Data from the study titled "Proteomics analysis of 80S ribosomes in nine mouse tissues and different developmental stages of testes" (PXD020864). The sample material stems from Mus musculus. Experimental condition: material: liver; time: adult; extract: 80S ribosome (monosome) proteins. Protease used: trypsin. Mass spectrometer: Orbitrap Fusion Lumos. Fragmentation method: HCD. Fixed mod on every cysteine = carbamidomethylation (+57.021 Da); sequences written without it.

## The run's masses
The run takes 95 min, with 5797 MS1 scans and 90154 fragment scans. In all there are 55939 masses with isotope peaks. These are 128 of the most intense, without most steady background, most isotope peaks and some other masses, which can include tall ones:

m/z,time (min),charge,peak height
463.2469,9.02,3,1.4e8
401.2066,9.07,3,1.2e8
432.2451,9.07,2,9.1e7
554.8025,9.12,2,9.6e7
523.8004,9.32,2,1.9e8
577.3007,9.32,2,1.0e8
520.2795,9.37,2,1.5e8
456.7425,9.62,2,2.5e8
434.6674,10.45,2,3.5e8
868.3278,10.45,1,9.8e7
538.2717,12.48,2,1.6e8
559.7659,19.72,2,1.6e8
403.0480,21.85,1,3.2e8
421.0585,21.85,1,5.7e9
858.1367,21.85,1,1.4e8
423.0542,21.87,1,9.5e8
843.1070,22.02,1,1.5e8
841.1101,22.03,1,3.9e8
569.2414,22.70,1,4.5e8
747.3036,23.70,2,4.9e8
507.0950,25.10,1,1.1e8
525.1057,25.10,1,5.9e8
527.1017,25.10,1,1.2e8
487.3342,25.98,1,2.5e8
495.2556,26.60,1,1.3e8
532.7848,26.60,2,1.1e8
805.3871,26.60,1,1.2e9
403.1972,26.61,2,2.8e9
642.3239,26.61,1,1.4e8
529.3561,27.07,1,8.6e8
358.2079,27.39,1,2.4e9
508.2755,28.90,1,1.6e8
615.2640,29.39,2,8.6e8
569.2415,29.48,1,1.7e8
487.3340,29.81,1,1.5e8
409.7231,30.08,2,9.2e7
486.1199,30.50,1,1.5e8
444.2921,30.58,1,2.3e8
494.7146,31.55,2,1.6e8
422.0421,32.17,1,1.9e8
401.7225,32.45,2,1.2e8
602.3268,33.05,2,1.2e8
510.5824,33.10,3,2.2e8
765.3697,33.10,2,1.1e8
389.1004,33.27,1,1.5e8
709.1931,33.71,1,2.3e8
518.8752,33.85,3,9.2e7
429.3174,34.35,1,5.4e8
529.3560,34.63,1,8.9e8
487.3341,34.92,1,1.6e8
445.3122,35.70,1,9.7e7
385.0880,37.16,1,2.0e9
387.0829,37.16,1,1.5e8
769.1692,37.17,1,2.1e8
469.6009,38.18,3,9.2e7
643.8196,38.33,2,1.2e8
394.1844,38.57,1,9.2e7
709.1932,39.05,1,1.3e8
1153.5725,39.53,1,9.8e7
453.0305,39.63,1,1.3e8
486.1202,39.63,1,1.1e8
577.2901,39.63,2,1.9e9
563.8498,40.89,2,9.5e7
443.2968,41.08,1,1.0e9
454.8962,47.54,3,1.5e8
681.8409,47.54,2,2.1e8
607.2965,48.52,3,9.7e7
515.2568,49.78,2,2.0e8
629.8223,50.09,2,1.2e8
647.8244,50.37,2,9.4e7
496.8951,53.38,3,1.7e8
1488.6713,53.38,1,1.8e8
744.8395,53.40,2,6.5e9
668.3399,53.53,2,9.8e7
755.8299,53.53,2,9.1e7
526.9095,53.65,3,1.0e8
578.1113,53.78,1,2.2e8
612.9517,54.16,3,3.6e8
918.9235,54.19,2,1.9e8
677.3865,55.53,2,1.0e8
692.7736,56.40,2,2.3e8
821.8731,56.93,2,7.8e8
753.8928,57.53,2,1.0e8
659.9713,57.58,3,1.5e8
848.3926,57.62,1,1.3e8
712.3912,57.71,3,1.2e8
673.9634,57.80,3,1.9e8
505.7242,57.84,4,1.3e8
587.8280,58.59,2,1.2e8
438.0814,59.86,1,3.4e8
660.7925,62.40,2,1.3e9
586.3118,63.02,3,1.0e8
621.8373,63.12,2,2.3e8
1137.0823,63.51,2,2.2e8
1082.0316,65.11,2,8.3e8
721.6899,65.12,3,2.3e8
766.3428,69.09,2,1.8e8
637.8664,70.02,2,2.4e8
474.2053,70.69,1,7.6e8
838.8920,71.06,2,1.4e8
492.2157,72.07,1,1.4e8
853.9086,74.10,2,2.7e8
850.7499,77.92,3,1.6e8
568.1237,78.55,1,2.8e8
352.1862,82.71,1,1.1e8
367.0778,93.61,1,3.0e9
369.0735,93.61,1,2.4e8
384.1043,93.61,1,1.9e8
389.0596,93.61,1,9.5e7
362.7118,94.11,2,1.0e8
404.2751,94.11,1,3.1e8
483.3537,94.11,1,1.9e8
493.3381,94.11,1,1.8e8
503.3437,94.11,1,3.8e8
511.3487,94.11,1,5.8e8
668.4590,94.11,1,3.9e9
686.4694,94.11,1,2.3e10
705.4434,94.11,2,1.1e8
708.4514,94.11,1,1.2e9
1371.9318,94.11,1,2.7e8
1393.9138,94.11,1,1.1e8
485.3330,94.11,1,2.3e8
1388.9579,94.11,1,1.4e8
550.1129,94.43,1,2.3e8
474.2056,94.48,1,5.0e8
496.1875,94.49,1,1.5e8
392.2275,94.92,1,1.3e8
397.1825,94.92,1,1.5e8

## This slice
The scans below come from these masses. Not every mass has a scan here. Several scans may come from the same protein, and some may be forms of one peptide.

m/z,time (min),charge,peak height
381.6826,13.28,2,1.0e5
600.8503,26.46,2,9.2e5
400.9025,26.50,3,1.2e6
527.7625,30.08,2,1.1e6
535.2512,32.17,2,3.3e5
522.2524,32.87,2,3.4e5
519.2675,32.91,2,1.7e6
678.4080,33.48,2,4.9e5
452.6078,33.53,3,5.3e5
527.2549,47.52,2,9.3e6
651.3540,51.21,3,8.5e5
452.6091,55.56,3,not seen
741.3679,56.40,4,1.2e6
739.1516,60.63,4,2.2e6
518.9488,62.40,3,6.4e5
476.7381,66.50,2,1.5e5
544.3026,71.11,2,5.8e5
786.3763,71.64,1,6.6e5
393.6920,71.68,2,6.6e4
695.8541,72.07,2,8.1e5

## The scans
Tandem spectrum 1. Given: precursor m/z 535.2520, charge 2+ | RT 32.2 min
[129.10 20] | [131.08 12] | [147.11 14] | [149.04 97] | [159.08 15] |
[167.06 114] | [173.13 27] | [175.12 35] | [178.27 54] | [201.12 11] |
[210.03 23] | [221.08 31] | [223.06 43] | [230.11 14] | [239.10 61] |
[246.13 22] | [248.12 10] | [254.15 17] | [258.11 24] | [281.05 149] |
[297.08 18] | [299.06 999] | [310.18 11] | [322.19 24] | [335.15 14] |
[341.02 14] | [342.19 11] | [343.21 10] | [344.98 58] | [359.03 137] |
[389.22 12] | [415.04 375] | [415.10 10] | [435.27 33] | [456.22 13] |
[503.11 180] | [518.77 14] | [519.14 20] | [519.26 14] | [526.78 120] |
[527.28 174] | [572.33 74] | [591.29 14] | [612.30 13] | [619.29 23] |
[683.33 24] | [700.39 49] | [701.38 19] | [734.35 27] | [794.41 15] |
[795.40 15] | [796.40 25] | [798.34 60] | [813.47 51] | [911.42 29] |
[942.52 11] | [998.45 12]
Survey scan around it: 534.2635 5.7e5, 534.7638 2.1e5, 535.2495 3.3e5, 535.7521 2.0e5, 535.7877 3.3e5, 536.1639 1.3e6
Rank 1: ASLDM[Oxidation]FNQK (strong)
From: Hydroxymethylglutaryl-CoA synthase, mitochondrial (Hmgcs2, P54869)
Fragment annotation: 798.34 is y6+; 911.42 is y7+; 734.35 is y6-CH4SO+; 683.33 is y5+; 129.10 is y1-H2O+; 254.15 is b3-H2O+; 159.08 is b2+; 519.26 is y4-NH3+; 147.11 is y1+; 456.22 is y7++; 389.22 is y3+; 998.45 is y8+; 131.08 is a2+

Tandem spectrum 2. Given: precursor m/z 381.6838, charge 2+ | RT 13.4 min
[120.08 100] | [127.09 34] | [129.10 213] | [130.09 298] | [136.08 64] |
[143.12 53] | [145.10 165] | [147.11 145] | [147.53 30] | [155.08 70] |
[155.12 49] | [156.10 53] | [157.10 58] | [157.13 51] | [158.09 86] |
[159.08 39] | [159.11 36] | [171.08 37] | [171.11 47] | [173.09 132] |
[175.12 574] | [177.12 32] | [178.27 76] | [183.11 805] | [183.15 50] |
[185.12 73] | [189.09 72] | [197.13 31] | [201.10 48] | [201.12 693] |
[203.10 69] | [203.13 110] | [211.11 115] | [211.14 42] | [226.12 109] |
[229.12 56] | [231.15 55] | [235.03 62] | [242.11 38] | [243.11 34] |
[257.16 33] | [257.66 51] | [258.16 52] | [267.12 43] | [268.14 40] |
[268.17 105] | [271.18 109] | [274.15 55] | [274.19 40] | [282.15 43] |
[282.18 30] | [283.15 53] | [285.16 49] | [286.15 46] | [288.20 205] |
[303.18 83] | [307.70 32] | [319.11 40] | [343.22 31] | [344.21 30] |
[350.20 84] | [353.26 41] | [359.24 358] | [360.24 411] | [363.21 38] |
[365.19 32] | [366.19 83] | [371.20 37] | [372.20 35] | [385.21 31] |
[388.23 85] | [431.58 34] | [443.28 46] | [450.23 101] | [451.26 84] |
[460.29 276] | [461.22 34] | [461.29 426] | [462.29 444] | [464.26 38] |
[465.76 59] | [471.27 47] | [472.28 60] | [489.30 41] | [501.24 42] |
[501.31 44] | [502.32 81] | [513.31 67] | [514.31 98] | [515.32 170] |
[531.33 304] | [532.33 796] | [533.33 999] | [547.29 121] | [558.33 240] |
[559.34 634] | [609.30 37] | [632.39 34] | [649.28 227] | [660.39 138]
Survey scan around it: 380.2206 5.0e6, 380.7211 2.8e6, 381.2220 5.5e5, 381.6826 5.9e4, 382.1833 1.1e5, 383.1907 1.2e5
Rank 1: not identified

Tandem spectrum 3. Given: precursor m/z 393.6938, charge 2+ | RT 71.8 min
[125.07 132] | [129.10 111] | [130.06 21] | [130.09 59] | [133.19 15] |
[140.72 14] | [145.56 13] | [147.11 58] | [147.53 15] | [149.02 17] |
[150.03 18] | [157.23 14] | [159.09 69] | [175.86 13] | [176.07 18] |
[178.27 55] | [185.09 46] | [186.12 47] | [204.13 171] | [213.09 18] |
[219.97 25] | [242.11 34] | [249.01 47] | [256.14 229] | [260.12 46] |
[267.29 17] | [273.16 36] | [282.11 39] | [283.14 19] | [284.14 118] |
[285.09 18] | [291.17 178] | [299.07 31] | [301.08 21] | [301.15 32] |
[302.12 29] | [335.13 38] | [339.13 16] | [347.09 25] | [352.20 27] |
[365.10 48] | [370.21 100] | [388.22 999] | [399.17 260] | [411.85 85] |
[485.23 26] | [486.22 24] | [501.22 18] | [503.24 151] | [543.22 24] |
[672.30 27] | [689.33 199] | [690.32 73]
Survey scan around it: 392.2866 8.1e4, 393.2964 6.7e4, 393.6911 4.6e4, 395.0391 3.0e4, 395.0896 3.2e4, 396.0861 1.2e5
Rank 1: PWDPSGK (very strong)
From: Small ribosomal subunit protein uS3 (Rps3, P62908)
Fragment annotation: 388.22 is y4+; 399.17 is b3+; 256.14 is a2+; 689.33 is y6+; 291.17 is y3+; 204.13 is y2+; 503.24 is y5+; 284.14 is b2+; 129.10 is y1-H2O+; 370.21 is y4-H2O+; 159.09 is Imm-W; 130.09 is y1-NH3+; 147.11 is y1+; 186.12 is y2-H2O+; 185.09 is int(PS); 273.16 is y3-H2O+; 242.11 is int(PSG); 672.30 is y6-NH3+; 485.23 is y5-H2O+; 486.22 is y5-NH3+; 213.09 is int(DP)

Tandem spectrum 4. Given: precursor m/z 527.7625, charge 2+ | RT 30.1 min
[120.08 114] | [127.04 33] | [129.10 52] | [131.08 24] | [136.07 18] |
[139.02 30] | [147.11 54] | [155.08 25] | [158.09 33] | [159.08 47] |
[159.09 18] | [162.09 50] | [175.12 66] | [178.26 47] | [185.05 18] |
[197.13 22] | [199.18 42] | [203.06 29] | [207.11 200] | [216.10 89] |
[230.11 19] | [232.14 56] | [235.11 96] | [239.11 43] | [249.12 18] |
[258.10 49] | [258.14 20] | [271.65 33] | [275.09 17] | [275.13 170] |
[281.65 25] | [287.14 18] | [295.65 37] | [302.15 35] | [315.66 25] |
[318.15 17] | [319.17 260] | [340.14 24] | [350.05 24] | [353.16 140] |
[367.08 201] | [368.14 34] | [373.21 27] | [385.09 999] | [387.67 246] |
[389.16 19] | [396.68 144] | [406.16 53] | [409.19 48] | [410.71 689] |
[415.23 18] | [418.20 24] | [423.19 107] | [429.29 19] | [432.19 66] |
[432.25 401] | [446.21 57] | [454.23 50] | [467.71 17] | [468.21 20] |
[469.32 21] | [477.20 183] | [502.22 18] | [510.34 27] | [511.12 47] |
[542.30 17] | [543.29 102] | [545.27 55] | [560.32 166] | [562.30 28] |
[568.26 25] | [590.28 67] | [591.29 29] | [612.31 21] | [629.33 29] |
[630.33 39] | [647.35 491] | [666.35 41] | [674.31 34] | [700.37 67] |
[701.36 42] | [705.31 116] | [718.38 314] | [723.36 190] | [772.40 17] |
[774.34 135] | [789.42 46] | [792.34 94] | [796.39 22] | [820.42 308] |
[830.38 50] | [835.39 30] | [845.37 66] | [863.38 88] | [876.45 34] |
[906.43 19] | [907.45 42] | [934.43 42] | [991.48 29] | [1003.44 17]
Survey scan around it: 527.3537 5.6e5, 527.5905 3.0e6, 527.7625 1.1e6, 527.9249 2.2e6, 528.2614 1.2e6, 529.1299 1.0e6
Rank 1: FSPGYQVEK (very strong)
From: UDP-glucuronosyltransferase (Ugt2b35, Q8BJL9)
Fragment annotation: 410.71 is y7++; 820.42 is y7+; 207.11 is a2+; 723.36 is y6+; 120.08 is Imm-F; 235.11 is b2+; 446.21 is int(PGYQ); 545.27 is int(PGYQV); 147.11 is y1+; 129.10 is y1-H2O+; 454.23 is y8++; 907.45 is y8+; 666.35 is y5+; 674.31 is int(PGYQVE); 258.14 is y2-H2O+; 136.07 is Imm-Y; 318.15 is int(PGY)
Likely co-fragmented peptide: HHMALDSAASQLSGR (3+), giving 175.12 is y1+; 232.14 is y2+; 275.13 is b2+; 319.17 is y3+; 406.16 is b3+; 432.25 is y4+; 477.20 is b4+; 560.32 is y5+; 647.35 is y6+; 705.31 is b6+; 718.38 is y7+; 789.42 is y8+; 792.34 is b7+; 863.38 is b8+; 876.45 is y9+; 991.48 is y10+

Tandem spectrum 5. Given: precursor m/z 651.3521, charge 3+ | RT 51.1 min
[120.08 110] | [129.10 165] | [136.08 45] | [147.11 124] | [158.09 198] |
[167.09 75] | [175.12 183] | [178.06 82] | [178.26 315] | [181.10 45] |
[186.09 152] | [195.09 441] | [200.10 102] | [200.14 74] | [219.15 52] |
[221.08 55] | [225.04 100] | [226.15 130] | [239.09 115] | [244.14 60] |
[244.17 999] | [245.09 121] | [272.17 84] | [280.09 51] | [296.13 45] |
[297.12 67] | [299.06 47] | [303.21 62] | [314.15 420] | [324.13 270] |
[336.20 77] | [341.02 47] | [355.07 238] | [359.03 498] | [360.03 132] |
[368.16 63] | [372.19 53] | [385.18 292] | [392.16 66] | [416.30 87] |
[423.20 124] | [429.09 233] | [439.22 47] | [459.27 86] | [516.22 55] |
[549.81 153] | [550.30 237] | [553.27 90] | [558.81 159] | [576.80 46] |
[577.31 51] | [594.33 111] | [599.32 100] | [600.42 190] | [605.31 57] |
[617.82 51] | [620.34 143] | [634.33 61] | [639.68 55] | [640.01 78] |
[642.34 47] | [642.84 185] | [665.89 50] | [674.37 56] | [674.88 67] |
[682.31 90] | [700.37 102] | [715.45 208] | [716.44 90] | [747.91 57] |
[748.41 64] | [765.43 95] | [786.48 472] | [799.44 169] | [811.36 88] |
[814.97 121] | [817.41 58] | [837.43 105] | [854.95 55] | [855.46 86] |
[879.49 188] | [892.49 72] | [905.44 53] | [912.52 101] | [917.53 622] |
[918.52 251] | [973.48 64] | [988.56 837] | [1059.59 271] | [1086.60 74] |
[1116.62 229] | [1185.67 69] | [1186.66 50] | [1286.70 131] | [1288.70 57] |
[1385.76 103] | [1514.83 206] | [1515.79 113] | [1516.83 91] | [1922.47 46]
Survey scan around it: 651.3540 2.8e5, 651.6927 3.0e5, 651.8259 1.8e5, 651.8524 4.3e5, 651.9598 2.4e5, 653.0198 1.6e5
Rank 1: GHEVTVLRPSASIFVDPK (strong)
From: UDP-glucuronosyltransferase (Ugt2b35, Q8BJL9)
Fragment annotation: 244.17 is y2+; 195.09 is b2+; 324.13 is b3+; 879.49 is y16++; 129.10 is y1-H2O+; 226.15 is y2-H2O+; 147.11 is y1+; 423.20 is b4+; 814.97 is y15++; 120.08 is Imm-F; 765.43 is y14++; 167.09 is a2+; 892.49 is b8+; 748.41 is b14++ 13C; 605.31 is b6-H2O+; 747.91 is b14++; 674.37 is b13++; 854.95 is b16++; 617.82 is b12++; 296.13 is a3+
Likely co-fragmented peptide: NAQAMADALLKR (2+), giving 175.12 is y1+; 186.09 is b2+; 303.21 is y2+; 314.15 is b3+; 385.18 is b4+; 416.30 is y3+; 516.22 is b5+; 600.42 is y5+; 786.48 is y7+; 988.56 is y9+; 1116.62 is y10+

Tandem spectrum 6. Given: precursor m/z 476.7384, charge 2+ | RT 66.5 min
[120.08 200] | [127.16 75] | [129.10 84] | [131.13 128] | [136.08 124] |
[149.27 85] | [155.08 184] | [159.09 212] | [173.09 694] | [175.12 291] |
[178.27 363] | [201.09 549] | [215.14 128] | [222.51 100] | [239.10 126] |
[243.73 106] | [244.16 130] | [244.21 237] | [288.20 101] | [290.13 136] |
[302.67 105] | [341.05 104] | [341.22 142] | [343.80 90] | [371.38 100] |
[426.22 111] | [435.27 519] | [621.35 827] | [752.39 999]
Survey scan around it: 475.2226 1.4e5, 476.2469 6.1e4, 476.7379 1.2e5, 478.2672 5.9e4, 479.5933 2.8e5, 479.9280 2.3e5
Rank 1: AEMWFIR (very strong)
From: UDP-glucuronosyltransferase (Ugt2b35, Q8BJL9)
Fragment annotation: 752.39 is y5+; 621.35 is y4+; 173.09 is a2+; 201.09 is b2+; 435.27 is y3+; 175.12 is y1+; 159.09 is Imm-W; 120.08 is Imm-F; 288.20 is y2+

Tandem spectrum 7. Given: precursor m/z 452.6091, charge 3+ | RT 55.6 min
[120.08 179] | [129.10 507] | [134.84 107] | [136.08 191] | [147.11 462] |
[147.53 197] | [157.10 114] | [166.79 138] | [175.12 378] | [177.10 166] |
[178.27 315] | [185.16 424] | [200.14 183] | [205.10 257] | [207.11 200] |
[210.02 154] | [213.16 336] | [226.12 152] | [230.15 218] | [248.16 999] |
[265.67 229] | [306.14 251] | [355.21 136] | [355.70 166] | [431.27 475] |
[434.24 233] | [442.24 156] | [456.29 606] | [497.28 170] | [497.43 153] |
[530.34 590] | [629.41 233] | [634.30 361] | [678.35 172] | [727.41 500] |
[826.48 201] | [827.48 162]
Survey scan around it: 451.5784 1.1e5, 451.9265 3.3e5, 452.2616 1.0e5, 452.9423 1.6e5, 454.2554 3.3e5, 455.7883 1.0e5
Rank 1: [Carbamyl]-IRELTAVVQKR (weak)
From: Small ribosomal subunit protein uS3 (Rps3, P62908), if the peptide is right
Fragment annotation: 530.34 is y4+; 129.10 is a1+; 727.41 is b6+; 431.27 is y3+; 175.12 is y1+; 629.41 is y5+; 265.67 is y4++; 826.48 is b7+; 442.24 is b3+; 355.21 is b6-H2O++; 157.10 is b1+

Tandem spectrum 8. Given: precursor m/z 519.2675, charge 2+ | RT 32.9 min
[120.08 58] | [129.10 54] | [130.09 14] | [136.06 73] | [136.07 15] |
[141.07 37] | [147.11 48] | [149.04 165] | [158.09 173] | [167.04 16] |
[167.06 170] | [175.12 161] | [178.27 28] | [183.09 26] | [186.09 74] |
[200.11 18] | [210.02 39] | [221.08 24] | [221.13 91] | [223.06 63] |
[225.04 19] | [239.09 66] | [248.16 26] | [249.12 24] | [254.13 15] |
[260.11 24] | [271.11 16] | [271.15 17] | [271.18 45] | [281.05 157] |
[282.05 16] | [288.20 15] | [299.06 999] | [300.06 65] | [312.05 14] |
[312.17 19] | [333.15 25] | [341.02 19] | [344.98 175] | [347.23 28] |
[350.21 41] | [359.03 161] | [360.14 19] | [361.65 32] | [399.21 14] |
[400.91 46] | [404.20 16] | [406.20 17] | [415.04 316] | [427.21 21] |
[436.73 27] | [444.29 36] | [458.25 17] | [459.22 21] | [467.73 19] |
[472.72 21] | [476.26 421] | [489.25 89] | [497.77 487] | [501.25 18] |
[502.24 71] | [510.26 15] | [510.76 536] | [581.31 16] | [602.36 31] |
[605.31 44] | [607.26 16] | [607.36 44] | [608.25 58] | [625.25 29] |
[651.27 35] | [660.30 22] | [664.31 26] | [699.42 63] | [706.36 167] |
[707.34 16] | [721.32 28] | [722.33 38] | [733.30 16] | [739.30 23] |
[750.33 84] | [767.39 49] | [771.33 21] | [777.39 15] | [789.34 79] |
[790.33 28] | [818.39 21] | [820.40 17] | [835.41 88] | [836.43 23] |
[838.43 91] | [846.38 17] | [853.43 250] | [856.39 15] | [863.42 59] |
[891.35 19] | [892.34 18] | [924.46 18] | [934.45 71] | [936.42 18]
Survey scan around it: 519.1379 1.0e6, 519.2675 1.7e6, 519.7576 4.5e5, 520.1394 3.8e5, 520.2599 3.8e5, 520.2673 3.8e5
Rank 1: [Carbamyl]-RACYGVLR (moderate)
From: Small ribosomal subunit protein uS3 (Rps3, P62908), if the peptide is right
Fragment annotation: 510.76 is precursor-NH3++; 158.09 is y1-NH3+; 175.12 is y1+; 838.43 is y7+; 750.33 is b6+; 863.42 is b7+; 767.39 is y6+; 271.18 is y2-NH3+; 607.36 is y5+; 444.29 is y4+; 651.27 is b5+; 200.11 is b1+; 271.15 is b2+; 846.38 is b7-NH3+; 136.07 is Imm-Y; 254.13 is b2-NH3+; 510.26 is precursor-H2O++; 288.20 is y2+

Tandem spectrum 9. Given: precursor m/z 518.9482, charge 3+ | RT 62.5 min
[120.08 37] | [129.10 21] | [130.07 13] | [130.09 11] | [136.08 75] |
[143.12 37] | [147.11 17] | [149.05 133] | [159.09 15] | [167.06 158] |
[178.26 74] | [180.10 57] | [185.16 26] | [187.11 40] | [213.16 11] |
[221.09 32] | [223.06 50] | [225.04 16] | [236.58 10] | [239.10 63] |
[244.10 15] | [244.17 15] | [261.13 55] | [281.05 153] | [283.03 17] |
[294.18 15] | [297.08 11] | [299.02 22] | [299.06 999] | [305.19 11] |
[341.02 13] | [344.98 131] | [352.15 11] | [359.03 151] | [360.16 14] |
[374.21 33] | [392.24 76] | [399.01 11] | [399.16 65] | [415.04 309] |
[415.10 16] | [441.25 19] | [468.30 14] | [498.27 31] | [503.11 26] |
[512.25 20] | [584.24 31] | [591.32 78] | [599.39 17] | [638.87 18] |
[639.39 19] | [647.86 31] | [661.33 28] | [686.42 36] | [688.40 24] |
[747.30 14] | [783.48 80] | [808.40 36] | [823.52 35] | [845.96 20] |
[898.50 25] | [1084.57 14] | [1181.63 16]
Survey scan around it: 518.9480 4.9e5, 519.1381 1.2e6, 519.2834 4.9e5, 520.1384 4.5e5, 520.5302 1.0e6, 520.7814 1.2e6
Rank 1: IM[Oxidation]LPWDPSGKIGPK (strong)
From: Small ribosomal subunit protein uS3 (Rps3, P62908)
Fragment annotation: 783.48 is y8+; 591.32 is y11++; 392.24 is y8++; 261.13 is b2+; 686.42 is y7+; 374.21 is b3+; 647.86 is y12++; 898.50 is y9+; 129.10 is y1-H2O+; 599.39 is y6+; 147.11 is y1+; 1181.63 is y11+; 159.09 is Imm-W; 244.17 is y2+; 1084.57 is y10+; 130.09 is y1-NH3+

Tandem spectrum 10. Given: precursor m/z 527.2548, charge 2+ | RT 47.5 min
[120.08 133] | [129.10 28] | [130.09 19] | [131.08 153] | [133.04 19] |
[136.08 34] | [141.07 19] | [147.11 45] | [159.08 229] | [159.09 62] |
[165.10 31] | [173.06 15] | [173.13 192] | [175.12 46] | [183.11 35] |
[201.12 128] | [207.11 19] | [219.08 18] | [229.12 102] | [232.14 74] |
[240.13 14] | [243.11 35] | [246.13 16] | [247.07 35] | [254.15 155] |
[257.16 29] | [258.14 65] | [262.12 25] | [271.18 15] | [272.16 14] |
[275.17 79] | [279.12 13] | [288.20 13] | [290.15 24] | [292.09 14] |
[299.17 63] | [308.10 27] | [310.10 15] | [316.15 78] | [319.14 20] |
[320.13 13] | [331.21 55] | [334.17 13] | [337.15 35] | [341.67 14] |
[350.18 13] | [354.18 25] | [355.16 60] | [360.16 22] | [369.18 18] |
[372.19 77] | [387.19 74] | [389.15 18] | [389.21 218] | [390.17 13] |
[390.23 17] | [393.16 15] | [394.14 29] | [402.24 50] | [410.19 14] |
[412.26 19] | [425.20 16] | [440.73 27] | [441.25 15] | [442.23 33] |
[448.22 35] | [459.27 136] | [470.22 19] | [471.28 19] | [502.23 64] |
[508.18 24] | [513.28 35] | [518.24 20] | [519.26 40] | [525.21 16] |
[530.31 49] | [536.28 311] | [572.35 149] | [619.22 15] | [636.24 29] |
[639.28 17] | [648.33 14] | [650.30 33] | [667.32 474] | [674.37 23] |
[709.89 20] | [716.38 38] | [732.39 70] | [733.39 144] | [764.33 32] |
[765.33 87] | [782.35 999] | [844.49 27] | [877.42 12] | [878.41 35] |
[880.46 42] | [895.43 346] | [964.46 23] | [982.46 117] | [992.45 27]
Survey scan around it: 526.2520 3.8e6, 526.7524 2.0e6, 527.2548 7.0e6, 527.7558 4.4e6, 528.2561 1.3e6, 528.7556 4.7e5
Compared with scan 1, the neutral mass is about 15.99 Da lighter. The peaks in common include that scan's b2+, y1+ and y3+. Moved by the same mass, divided by the ion's charge: scan 1's y5+ to 667.32, y6+ to 782.35, y7+ to 895.43, y7++ to 448.22, y8+ to 982.46.
Rank 1: ASLDMFNQK (very strong)
From: Hydroxymethylglutaryl-CoA synthase, mitochondrial (Hmgcs2, P54869)
Fragment annotation: 782.35 is y6+; 667.32 is y5+; 895.43 is y7+; 536.28 is y4+; 159.08 is b2+; 389.21 is y3+; 173.13 is int(SL-CO); 254.15 is b3-H2O+; 131.08 is a2+; 120.08 is Imm-F; 201.12 is int(SL); 982.46 is y8+; 229.12 is int(LD); 765.33 is y6-NH3+; 275.17 is y2+; 316.15 is int(SLD); 372.19 is y3-NH3+; 387.19 is b4+; 258.14 is y2-NH3+; 147.11 is y1+; 519.26 is y4-NH3+; 878.41 is y7-NH3+; 243.11 is int(NQ); 247.07 is int(DM); 448.22 is y7++; 183.11 is int(SL-H2O); 650.30 is y5-NH3+; 764.33 is y6-H2O+; 257.16 is y2-H2O+; 394.14 is int(DMF); 129.10 is y1-H2O+; 262.12 is int(FN); 508.18 is int(DMFN); 964.46 is y8-H2O+; 360.16 is int(LDM); 130.09 is y1-NH3+; 141.07 is b2-H2O+; 369.18 is b4-H2O+; 219.08 is int(DM-CO); 393.16 is int(MFN); 334.17 is y5++; 390.17 is int(FNQ); 279.12 is int(MF); 877.42 is y7-H2O+
Likely co-fragmented peptide: GDFCIQVGR (2+), giving 173.06 is b2+; 175.12 is y1+; 232.14 is y2+; 320.13 is b3+; 331.21 is y3+; 459.27 is y4+; 572.35 is y5+; 732.39 is y6+

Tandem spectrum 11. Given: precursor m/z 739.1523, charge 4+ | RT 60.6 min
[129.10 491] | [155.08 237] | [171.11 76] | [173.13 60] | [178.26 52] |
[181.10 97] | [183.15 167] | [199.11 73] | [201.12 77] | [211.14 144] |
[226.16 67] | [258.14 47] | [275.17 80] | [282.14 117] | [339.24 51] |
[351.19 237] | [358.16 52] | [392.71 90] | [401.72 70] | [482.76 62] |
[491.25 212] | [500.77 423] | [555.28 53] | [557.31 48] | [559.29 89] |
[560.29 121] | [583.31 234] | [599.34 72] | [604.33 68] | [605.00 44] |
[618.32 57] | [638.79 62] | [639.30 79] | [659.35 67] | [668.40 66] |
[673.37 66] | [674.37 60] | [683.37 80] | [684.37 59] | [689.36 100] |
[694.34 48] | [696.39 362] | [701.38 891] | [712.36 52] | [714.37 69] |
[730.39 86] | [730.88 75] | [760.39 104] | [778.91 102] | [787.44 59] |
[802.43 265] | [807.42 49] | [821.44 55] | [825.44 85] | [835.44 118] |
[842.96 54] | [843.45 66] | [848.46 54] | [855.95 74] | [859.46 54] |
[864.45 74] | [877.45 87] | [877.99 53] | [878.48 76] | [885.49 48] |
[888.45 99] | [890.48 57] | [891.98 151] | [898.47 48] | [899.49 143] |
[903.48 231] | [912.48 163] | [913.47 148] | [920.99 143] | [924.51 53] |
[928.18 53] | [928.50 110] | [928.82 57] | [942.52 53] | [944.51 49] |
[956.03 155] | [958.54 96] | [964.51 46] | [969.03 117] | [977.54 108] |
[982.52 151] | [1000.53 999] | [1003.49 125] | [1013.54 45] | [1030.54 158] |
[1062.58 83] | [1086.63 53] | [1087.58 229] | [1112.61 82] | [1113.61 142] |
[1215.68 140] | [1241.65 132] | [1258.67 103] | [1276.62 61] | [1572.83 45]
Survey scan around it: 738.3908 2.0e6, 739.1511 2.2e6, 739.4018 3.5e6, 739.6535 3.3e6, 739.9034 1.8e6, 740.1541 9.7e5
Rank 1: KPLPDHVSIVEPK[Carbamyl]DEILPTTPISEQK (very weak) or [Carbamyl]-KPLPDHVSIVEPKDEILPTTPISEQK (very weak)
Positional isomers that this scan does not fully resolve.
From: Small ribosomal subunit protein uS3 (Rps3, P62908), if the peptide is right
Fragment annotation for the leading candidate: 1000.53 is y9+; 701.38 is y6+; 129.10 is y1-H2O+; 500.77 is y9++; 802.43 is y7+; 351.19 is y6++; 903.48 is y8+; 491.25 is y4+; 183.15 is int(PL-CO); 912.48 is b16-NH3++; 982.52 is y9-H2O+; 211.14 is int(PL); 920.99 is b16++; 1113.61 is y10+; 1215.68 is b11+; 560.29 is int(PLPDH); 969.03 is b17-NH3++; 977.54 is b17++; 181.10 is int(PT-H2O); 392.71 is y7-H2O++; 683.37 is y6-H2O+; 275.17 is y2+; 201.12 is int(SI); 171.11 is int(PT-CO); 855.95 is b15-NH3++; 864.45 is b15++; 199.11 is int(PT); 599.34 is b11-H2O++; 401.72 is y7++; 604.33 is y5+; 659.35 is int(PLPDHV); 226.16 is b2+; 173.13 is int(SI-CO); 821.44 is y14++; 1086.63 is b10+; 358.16 is int(DEI); 339.24 is b3+; 557.31 is y10++; 258.14 is y2-NH3+

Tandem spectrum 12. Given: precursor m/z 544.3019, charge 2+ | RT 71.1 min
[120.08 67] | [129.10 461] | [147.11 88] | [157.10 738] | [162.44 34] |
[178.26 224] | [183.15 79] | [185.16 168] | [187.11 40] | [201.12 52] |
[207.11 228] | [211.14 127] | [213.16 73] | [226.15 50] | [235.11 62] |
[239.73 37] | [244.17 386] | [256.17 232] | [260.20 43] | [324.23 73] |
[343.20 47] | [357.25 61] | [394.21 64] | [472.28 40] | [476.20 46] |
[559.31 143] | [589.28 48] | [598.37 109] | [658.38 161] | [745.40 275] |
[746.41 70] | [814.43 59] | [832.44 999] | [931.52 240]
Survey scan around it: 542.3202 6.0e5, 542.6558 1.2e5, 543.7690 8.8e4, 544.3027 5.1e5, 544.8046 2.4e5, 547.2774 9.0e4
Rank 1: [Carbamyl]-LVSSVSDLPK (strong)
From: Hydroxymethylglutaryl-CoA synthase, mitochondrial (Hmgcs2, P54869)
Fragment annotation: 832.44 is y8+; 157.10 is b1+; 129.10 is a1+; 244.17 is y2+; 745.40 is y7+; 931.52 is y9+; 256.17 is b2+; 658.38 is y6+; 559.31 is y5+; 211.14 is int(LP); 147.11 is y1+; 183.15 is int(LP-CO); 357.25 is y3+; 814.43 is y8-H2O+; 226.15 is y2-H2O+; 343.20 is b3+; 472.28 is y4+; 187.11 is int(VS)

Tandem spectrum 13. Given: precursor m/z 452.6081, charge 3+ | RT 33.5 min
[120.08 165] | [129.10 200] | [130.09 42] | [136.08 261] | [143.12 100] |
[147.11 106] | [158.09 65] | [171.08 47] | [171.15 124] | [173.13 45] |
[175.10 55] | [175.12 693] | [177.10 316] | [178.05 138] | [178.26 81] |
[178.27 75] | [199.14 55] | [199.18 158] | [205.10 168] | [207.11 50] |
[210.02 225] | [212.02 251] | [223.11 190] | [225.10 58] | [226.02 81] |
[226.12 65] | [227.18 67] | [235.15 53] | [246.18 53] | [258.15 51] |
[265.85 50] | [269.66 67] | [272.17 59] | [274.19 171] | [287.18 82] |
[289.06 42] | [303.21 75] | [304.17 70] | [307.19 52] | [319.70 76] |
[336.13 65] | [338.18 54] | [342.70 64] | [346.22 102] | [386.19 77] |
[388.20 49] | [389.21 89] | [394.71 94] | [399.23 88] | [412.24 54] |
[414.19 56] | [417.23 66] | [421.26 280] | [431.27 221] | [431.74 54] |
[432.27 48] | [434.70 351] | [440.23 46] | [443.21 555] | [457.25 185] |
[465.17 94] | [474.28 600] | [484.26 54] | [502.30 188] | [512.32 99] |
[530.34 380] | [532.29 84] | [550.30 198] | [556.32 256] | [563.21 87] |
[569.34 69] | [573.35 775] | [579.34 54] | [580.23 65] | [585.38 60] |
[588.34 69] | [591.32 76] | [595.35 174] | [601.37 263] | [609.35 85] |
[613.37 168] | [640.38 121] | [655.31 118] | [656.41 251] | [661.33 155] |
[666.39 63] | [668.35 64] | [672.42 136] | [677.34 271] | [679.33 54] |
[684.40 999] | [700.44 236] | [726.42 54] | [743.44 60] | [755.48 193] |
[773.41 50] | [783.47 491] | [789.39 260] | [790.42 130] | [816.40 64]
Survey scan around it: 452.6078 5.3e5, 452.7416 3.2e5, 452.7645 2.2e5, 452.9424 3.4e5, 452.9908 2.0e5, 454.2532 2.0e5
Rank 1: IRELTAVVQK[Carbamyl]R (strong)
From: Small ribosomal subunit protein uS3 (Rps3, P62908)
Fragment annotation: 684.40 is b6+; 573.35 is y4+; 175.12 is y1+; 474.28 is y3+; 783.47 is b7+; 556.32 is y4-NH3+; 656.41 is a6+; 755.48 is a7+; 457.25 is y3-NH3+; 595.35 is b5-H2O+; 613.37 is b5+; 672.42 is y5+; 346.22 is y2+; 512.32 is b4+; 399.23 is b3+; 287.18 is y4++; 158.09 is y1-NH3+; 342.70 is b6++; 666.39 is b6-H2O+; 726.42 is y6-NH3+; 307.19 is b5++

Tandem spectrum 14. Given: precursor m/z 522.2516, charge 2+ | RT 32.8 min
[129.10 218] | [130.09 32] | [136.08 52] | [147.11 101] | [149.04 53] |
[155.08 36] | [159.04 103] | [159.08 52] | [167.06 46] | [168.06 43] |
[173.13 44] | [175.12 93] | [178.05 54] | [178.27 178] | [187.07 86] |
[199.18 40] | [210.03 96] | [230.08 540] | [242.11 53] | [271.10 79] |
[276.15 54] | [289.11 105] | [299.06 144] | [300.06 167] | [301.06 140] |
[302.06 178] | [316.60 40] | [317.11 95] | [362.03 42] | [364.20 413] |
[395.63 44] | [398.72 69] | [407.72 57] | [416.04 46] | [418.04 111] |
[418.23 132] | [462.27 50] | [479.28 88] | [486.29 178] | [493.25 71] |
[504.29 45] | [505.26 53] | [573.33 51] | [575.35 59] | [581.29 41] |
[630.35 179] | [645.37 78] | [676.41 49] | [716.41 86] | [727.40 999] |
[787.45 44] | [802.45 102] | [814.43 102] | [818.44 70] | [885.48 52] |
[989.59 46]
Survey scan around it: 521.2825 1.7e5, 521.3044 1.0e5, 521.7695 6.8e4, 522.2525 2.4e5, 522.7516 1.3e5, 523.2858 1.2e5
Rank 1: [Carbamyl]-DASPGSPLEK (strong)
From: Hydroxymethylglutaryl-CoA synthase, mitochondrial (Hmgcs2, P54869)
Fragment annotation: 727.40 is y7+; 230.08 is b2+; 364.20 is y7++; 129.10 is y1-H2O+; 630.35 is y6+; 486.29 is y4+; 289.11 is a3+; 159.04 is b1+; 814.43 is y8+; 147.11 is y1+; 317.11 is b3+; 398.72 is y8-H2O++; 407.72 is y8++; 276.15 is y2+; 242.11 is int(SPG); 885.48 is y9+; 159.08 is int(AS); 573.33 is y5+; 581.29 is int(PGSPLE); 155.08 is int(PG); 130.09 is y1-NH3+

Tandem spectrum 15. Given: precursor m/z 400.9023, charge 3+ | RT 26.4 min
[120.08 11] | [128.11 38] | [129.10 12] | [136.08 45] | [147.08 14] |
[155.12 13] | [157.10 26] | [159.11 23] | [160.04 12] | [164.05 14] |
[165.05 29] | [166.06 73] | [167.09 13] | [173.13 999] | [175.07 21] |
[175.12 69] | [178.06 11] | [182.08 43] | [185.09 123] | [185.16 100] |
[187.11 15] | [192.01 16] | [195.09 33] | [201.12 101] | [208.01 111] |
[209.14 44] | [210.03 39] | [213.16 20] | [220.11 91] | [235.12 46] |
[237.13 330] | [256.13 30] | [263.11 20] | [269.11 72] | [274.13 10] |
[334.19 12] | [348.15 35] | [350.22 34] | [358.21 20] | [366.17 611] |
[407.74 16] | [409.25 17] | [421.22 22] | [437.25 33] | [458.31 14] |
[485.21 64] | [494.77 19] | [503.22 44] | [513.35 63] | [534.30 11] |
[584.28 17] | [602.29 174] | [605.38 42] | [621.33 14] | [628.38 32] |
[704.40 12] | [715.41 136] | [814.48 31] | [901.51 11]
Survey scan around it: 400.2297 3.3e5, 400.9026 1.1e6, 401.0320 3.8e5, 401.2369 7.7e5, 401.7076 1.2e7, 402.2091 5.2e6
Rank 1: LVSSVSDLPKR (strong)
From: Hydroxymethylglutaryl-CoA synthase, mitochondrial (Hmgcs2, P54869)
Fragment annotation: 715.41 is y6+; 185.16 is a2+; 175.12 is y1+; 513.35 is y4+; 628.38 is y5+; 814.48 is y7+; 358.21 is y6++; 213.16 is b2+; 494.77 is y9++; 407.74 is y7++; 901.51 is y8+

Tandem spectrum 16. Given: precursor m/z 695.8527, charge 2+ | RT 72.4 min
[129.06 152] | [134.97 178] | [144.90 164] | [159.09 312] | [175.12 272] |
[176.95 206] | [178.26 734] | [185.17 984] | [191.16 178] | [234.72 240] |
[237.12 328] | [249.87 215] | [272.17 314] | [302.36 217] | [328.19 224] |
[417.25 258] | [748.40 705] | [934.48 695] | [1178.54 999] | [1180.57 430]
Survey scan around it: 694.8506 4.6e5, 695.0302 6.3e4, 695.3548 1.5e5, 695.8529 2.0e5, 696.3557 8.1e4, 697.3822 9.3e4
Rank 1: LVDEWTFEVPR (very strong)
From: UDP-glucuronosyltransferase (Ugt2b35, Q8BJL9)
Fragment annotation: 1178.54 is y9+; 185.17 is a2+; 748.40 is y6+; 934.48 is y7+; 272.17 is y2+; 159.09 is Imm-W; 175.12 is y1+; 328.19 is b3+

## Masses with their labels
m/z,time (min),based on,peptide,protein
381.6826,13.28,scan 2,unlabelled,-
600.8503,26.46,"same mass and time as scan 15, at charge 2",LVSSVSDLPKR,Hmgcs2
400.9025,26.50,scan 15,LVSSVSDLPKR,Hmgcs2
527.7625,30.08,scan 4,FSPGYQVEK,Ugt2b35
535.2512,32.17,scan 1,ASLDM[Oxidation]FNQK,Hmgcs2
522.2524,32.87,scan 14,[Carbamyl]-DASPGSPLEK,Hmgcs2
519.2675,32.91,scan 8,[Carbamyl]-RACYGVLR (uncertain),"Rps3, if the peptide is right"
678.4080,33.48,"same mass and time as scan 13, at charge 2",IRELTAVVQK[Carbamyl]R,Rps3
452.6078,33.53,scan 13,IRELTAVVQK[Carbamyl]R,Rps3
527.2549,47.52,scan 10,ASLDMFNQK,Hmgcs2
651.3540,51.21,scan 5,GHEVTVLRPSASIFVDPK,Ugt2b35
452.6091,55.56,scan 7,[Carbamyl]-IRELTAVVQKR (uncertain),"Rps3, if the peptide is right"
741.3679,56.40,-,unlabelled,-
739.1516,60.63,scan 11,KPLPDHVSIVEPK[Carbamyl]DEILPTTPISEQK (only a guess),"Rps3, if the peptide is right"
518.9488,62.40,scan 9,IM[Oxidation]LPWDPSGKIGPK,Rps3
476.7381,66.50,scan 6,AEMWFIR,Ugt2b35
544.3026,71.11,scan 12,[Carbamyl]-LVSSVSDLPK,Hmgcs2
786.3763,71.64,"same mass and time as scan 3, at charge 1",PWDPSGK,Rps3
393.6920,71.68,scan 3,PWDPSGK,Rps3
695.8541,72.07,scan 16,LVDEWTFEVPR,Ugt2b35

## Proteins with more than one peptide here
- Scans 1, 10, 12, 14 and 15: 4 peptides of Hydroxymethylglutaryl-CoA synthase, mitochondrial (Hmgcs2, P54869). These scans cover residues 359-367 and 428-448 of its 508 residues.
- Scans 3, 9 and 13: 3 peptides of Small ribosomal subunit protein uS3 (Rps3, P62908). These scans cover residues 66-76 and 188-201 of its 243 residues. Scans 7, 8 and 11 may belong here too.
- Scans 4, 5, 6 and 16: 4 peptides of UDP-glucuronosyltransferase (Ugt2b35, Q8BJL9). These scans cover residues 50-67, 93-103, 174-182 and 253-259 of its 529 residues.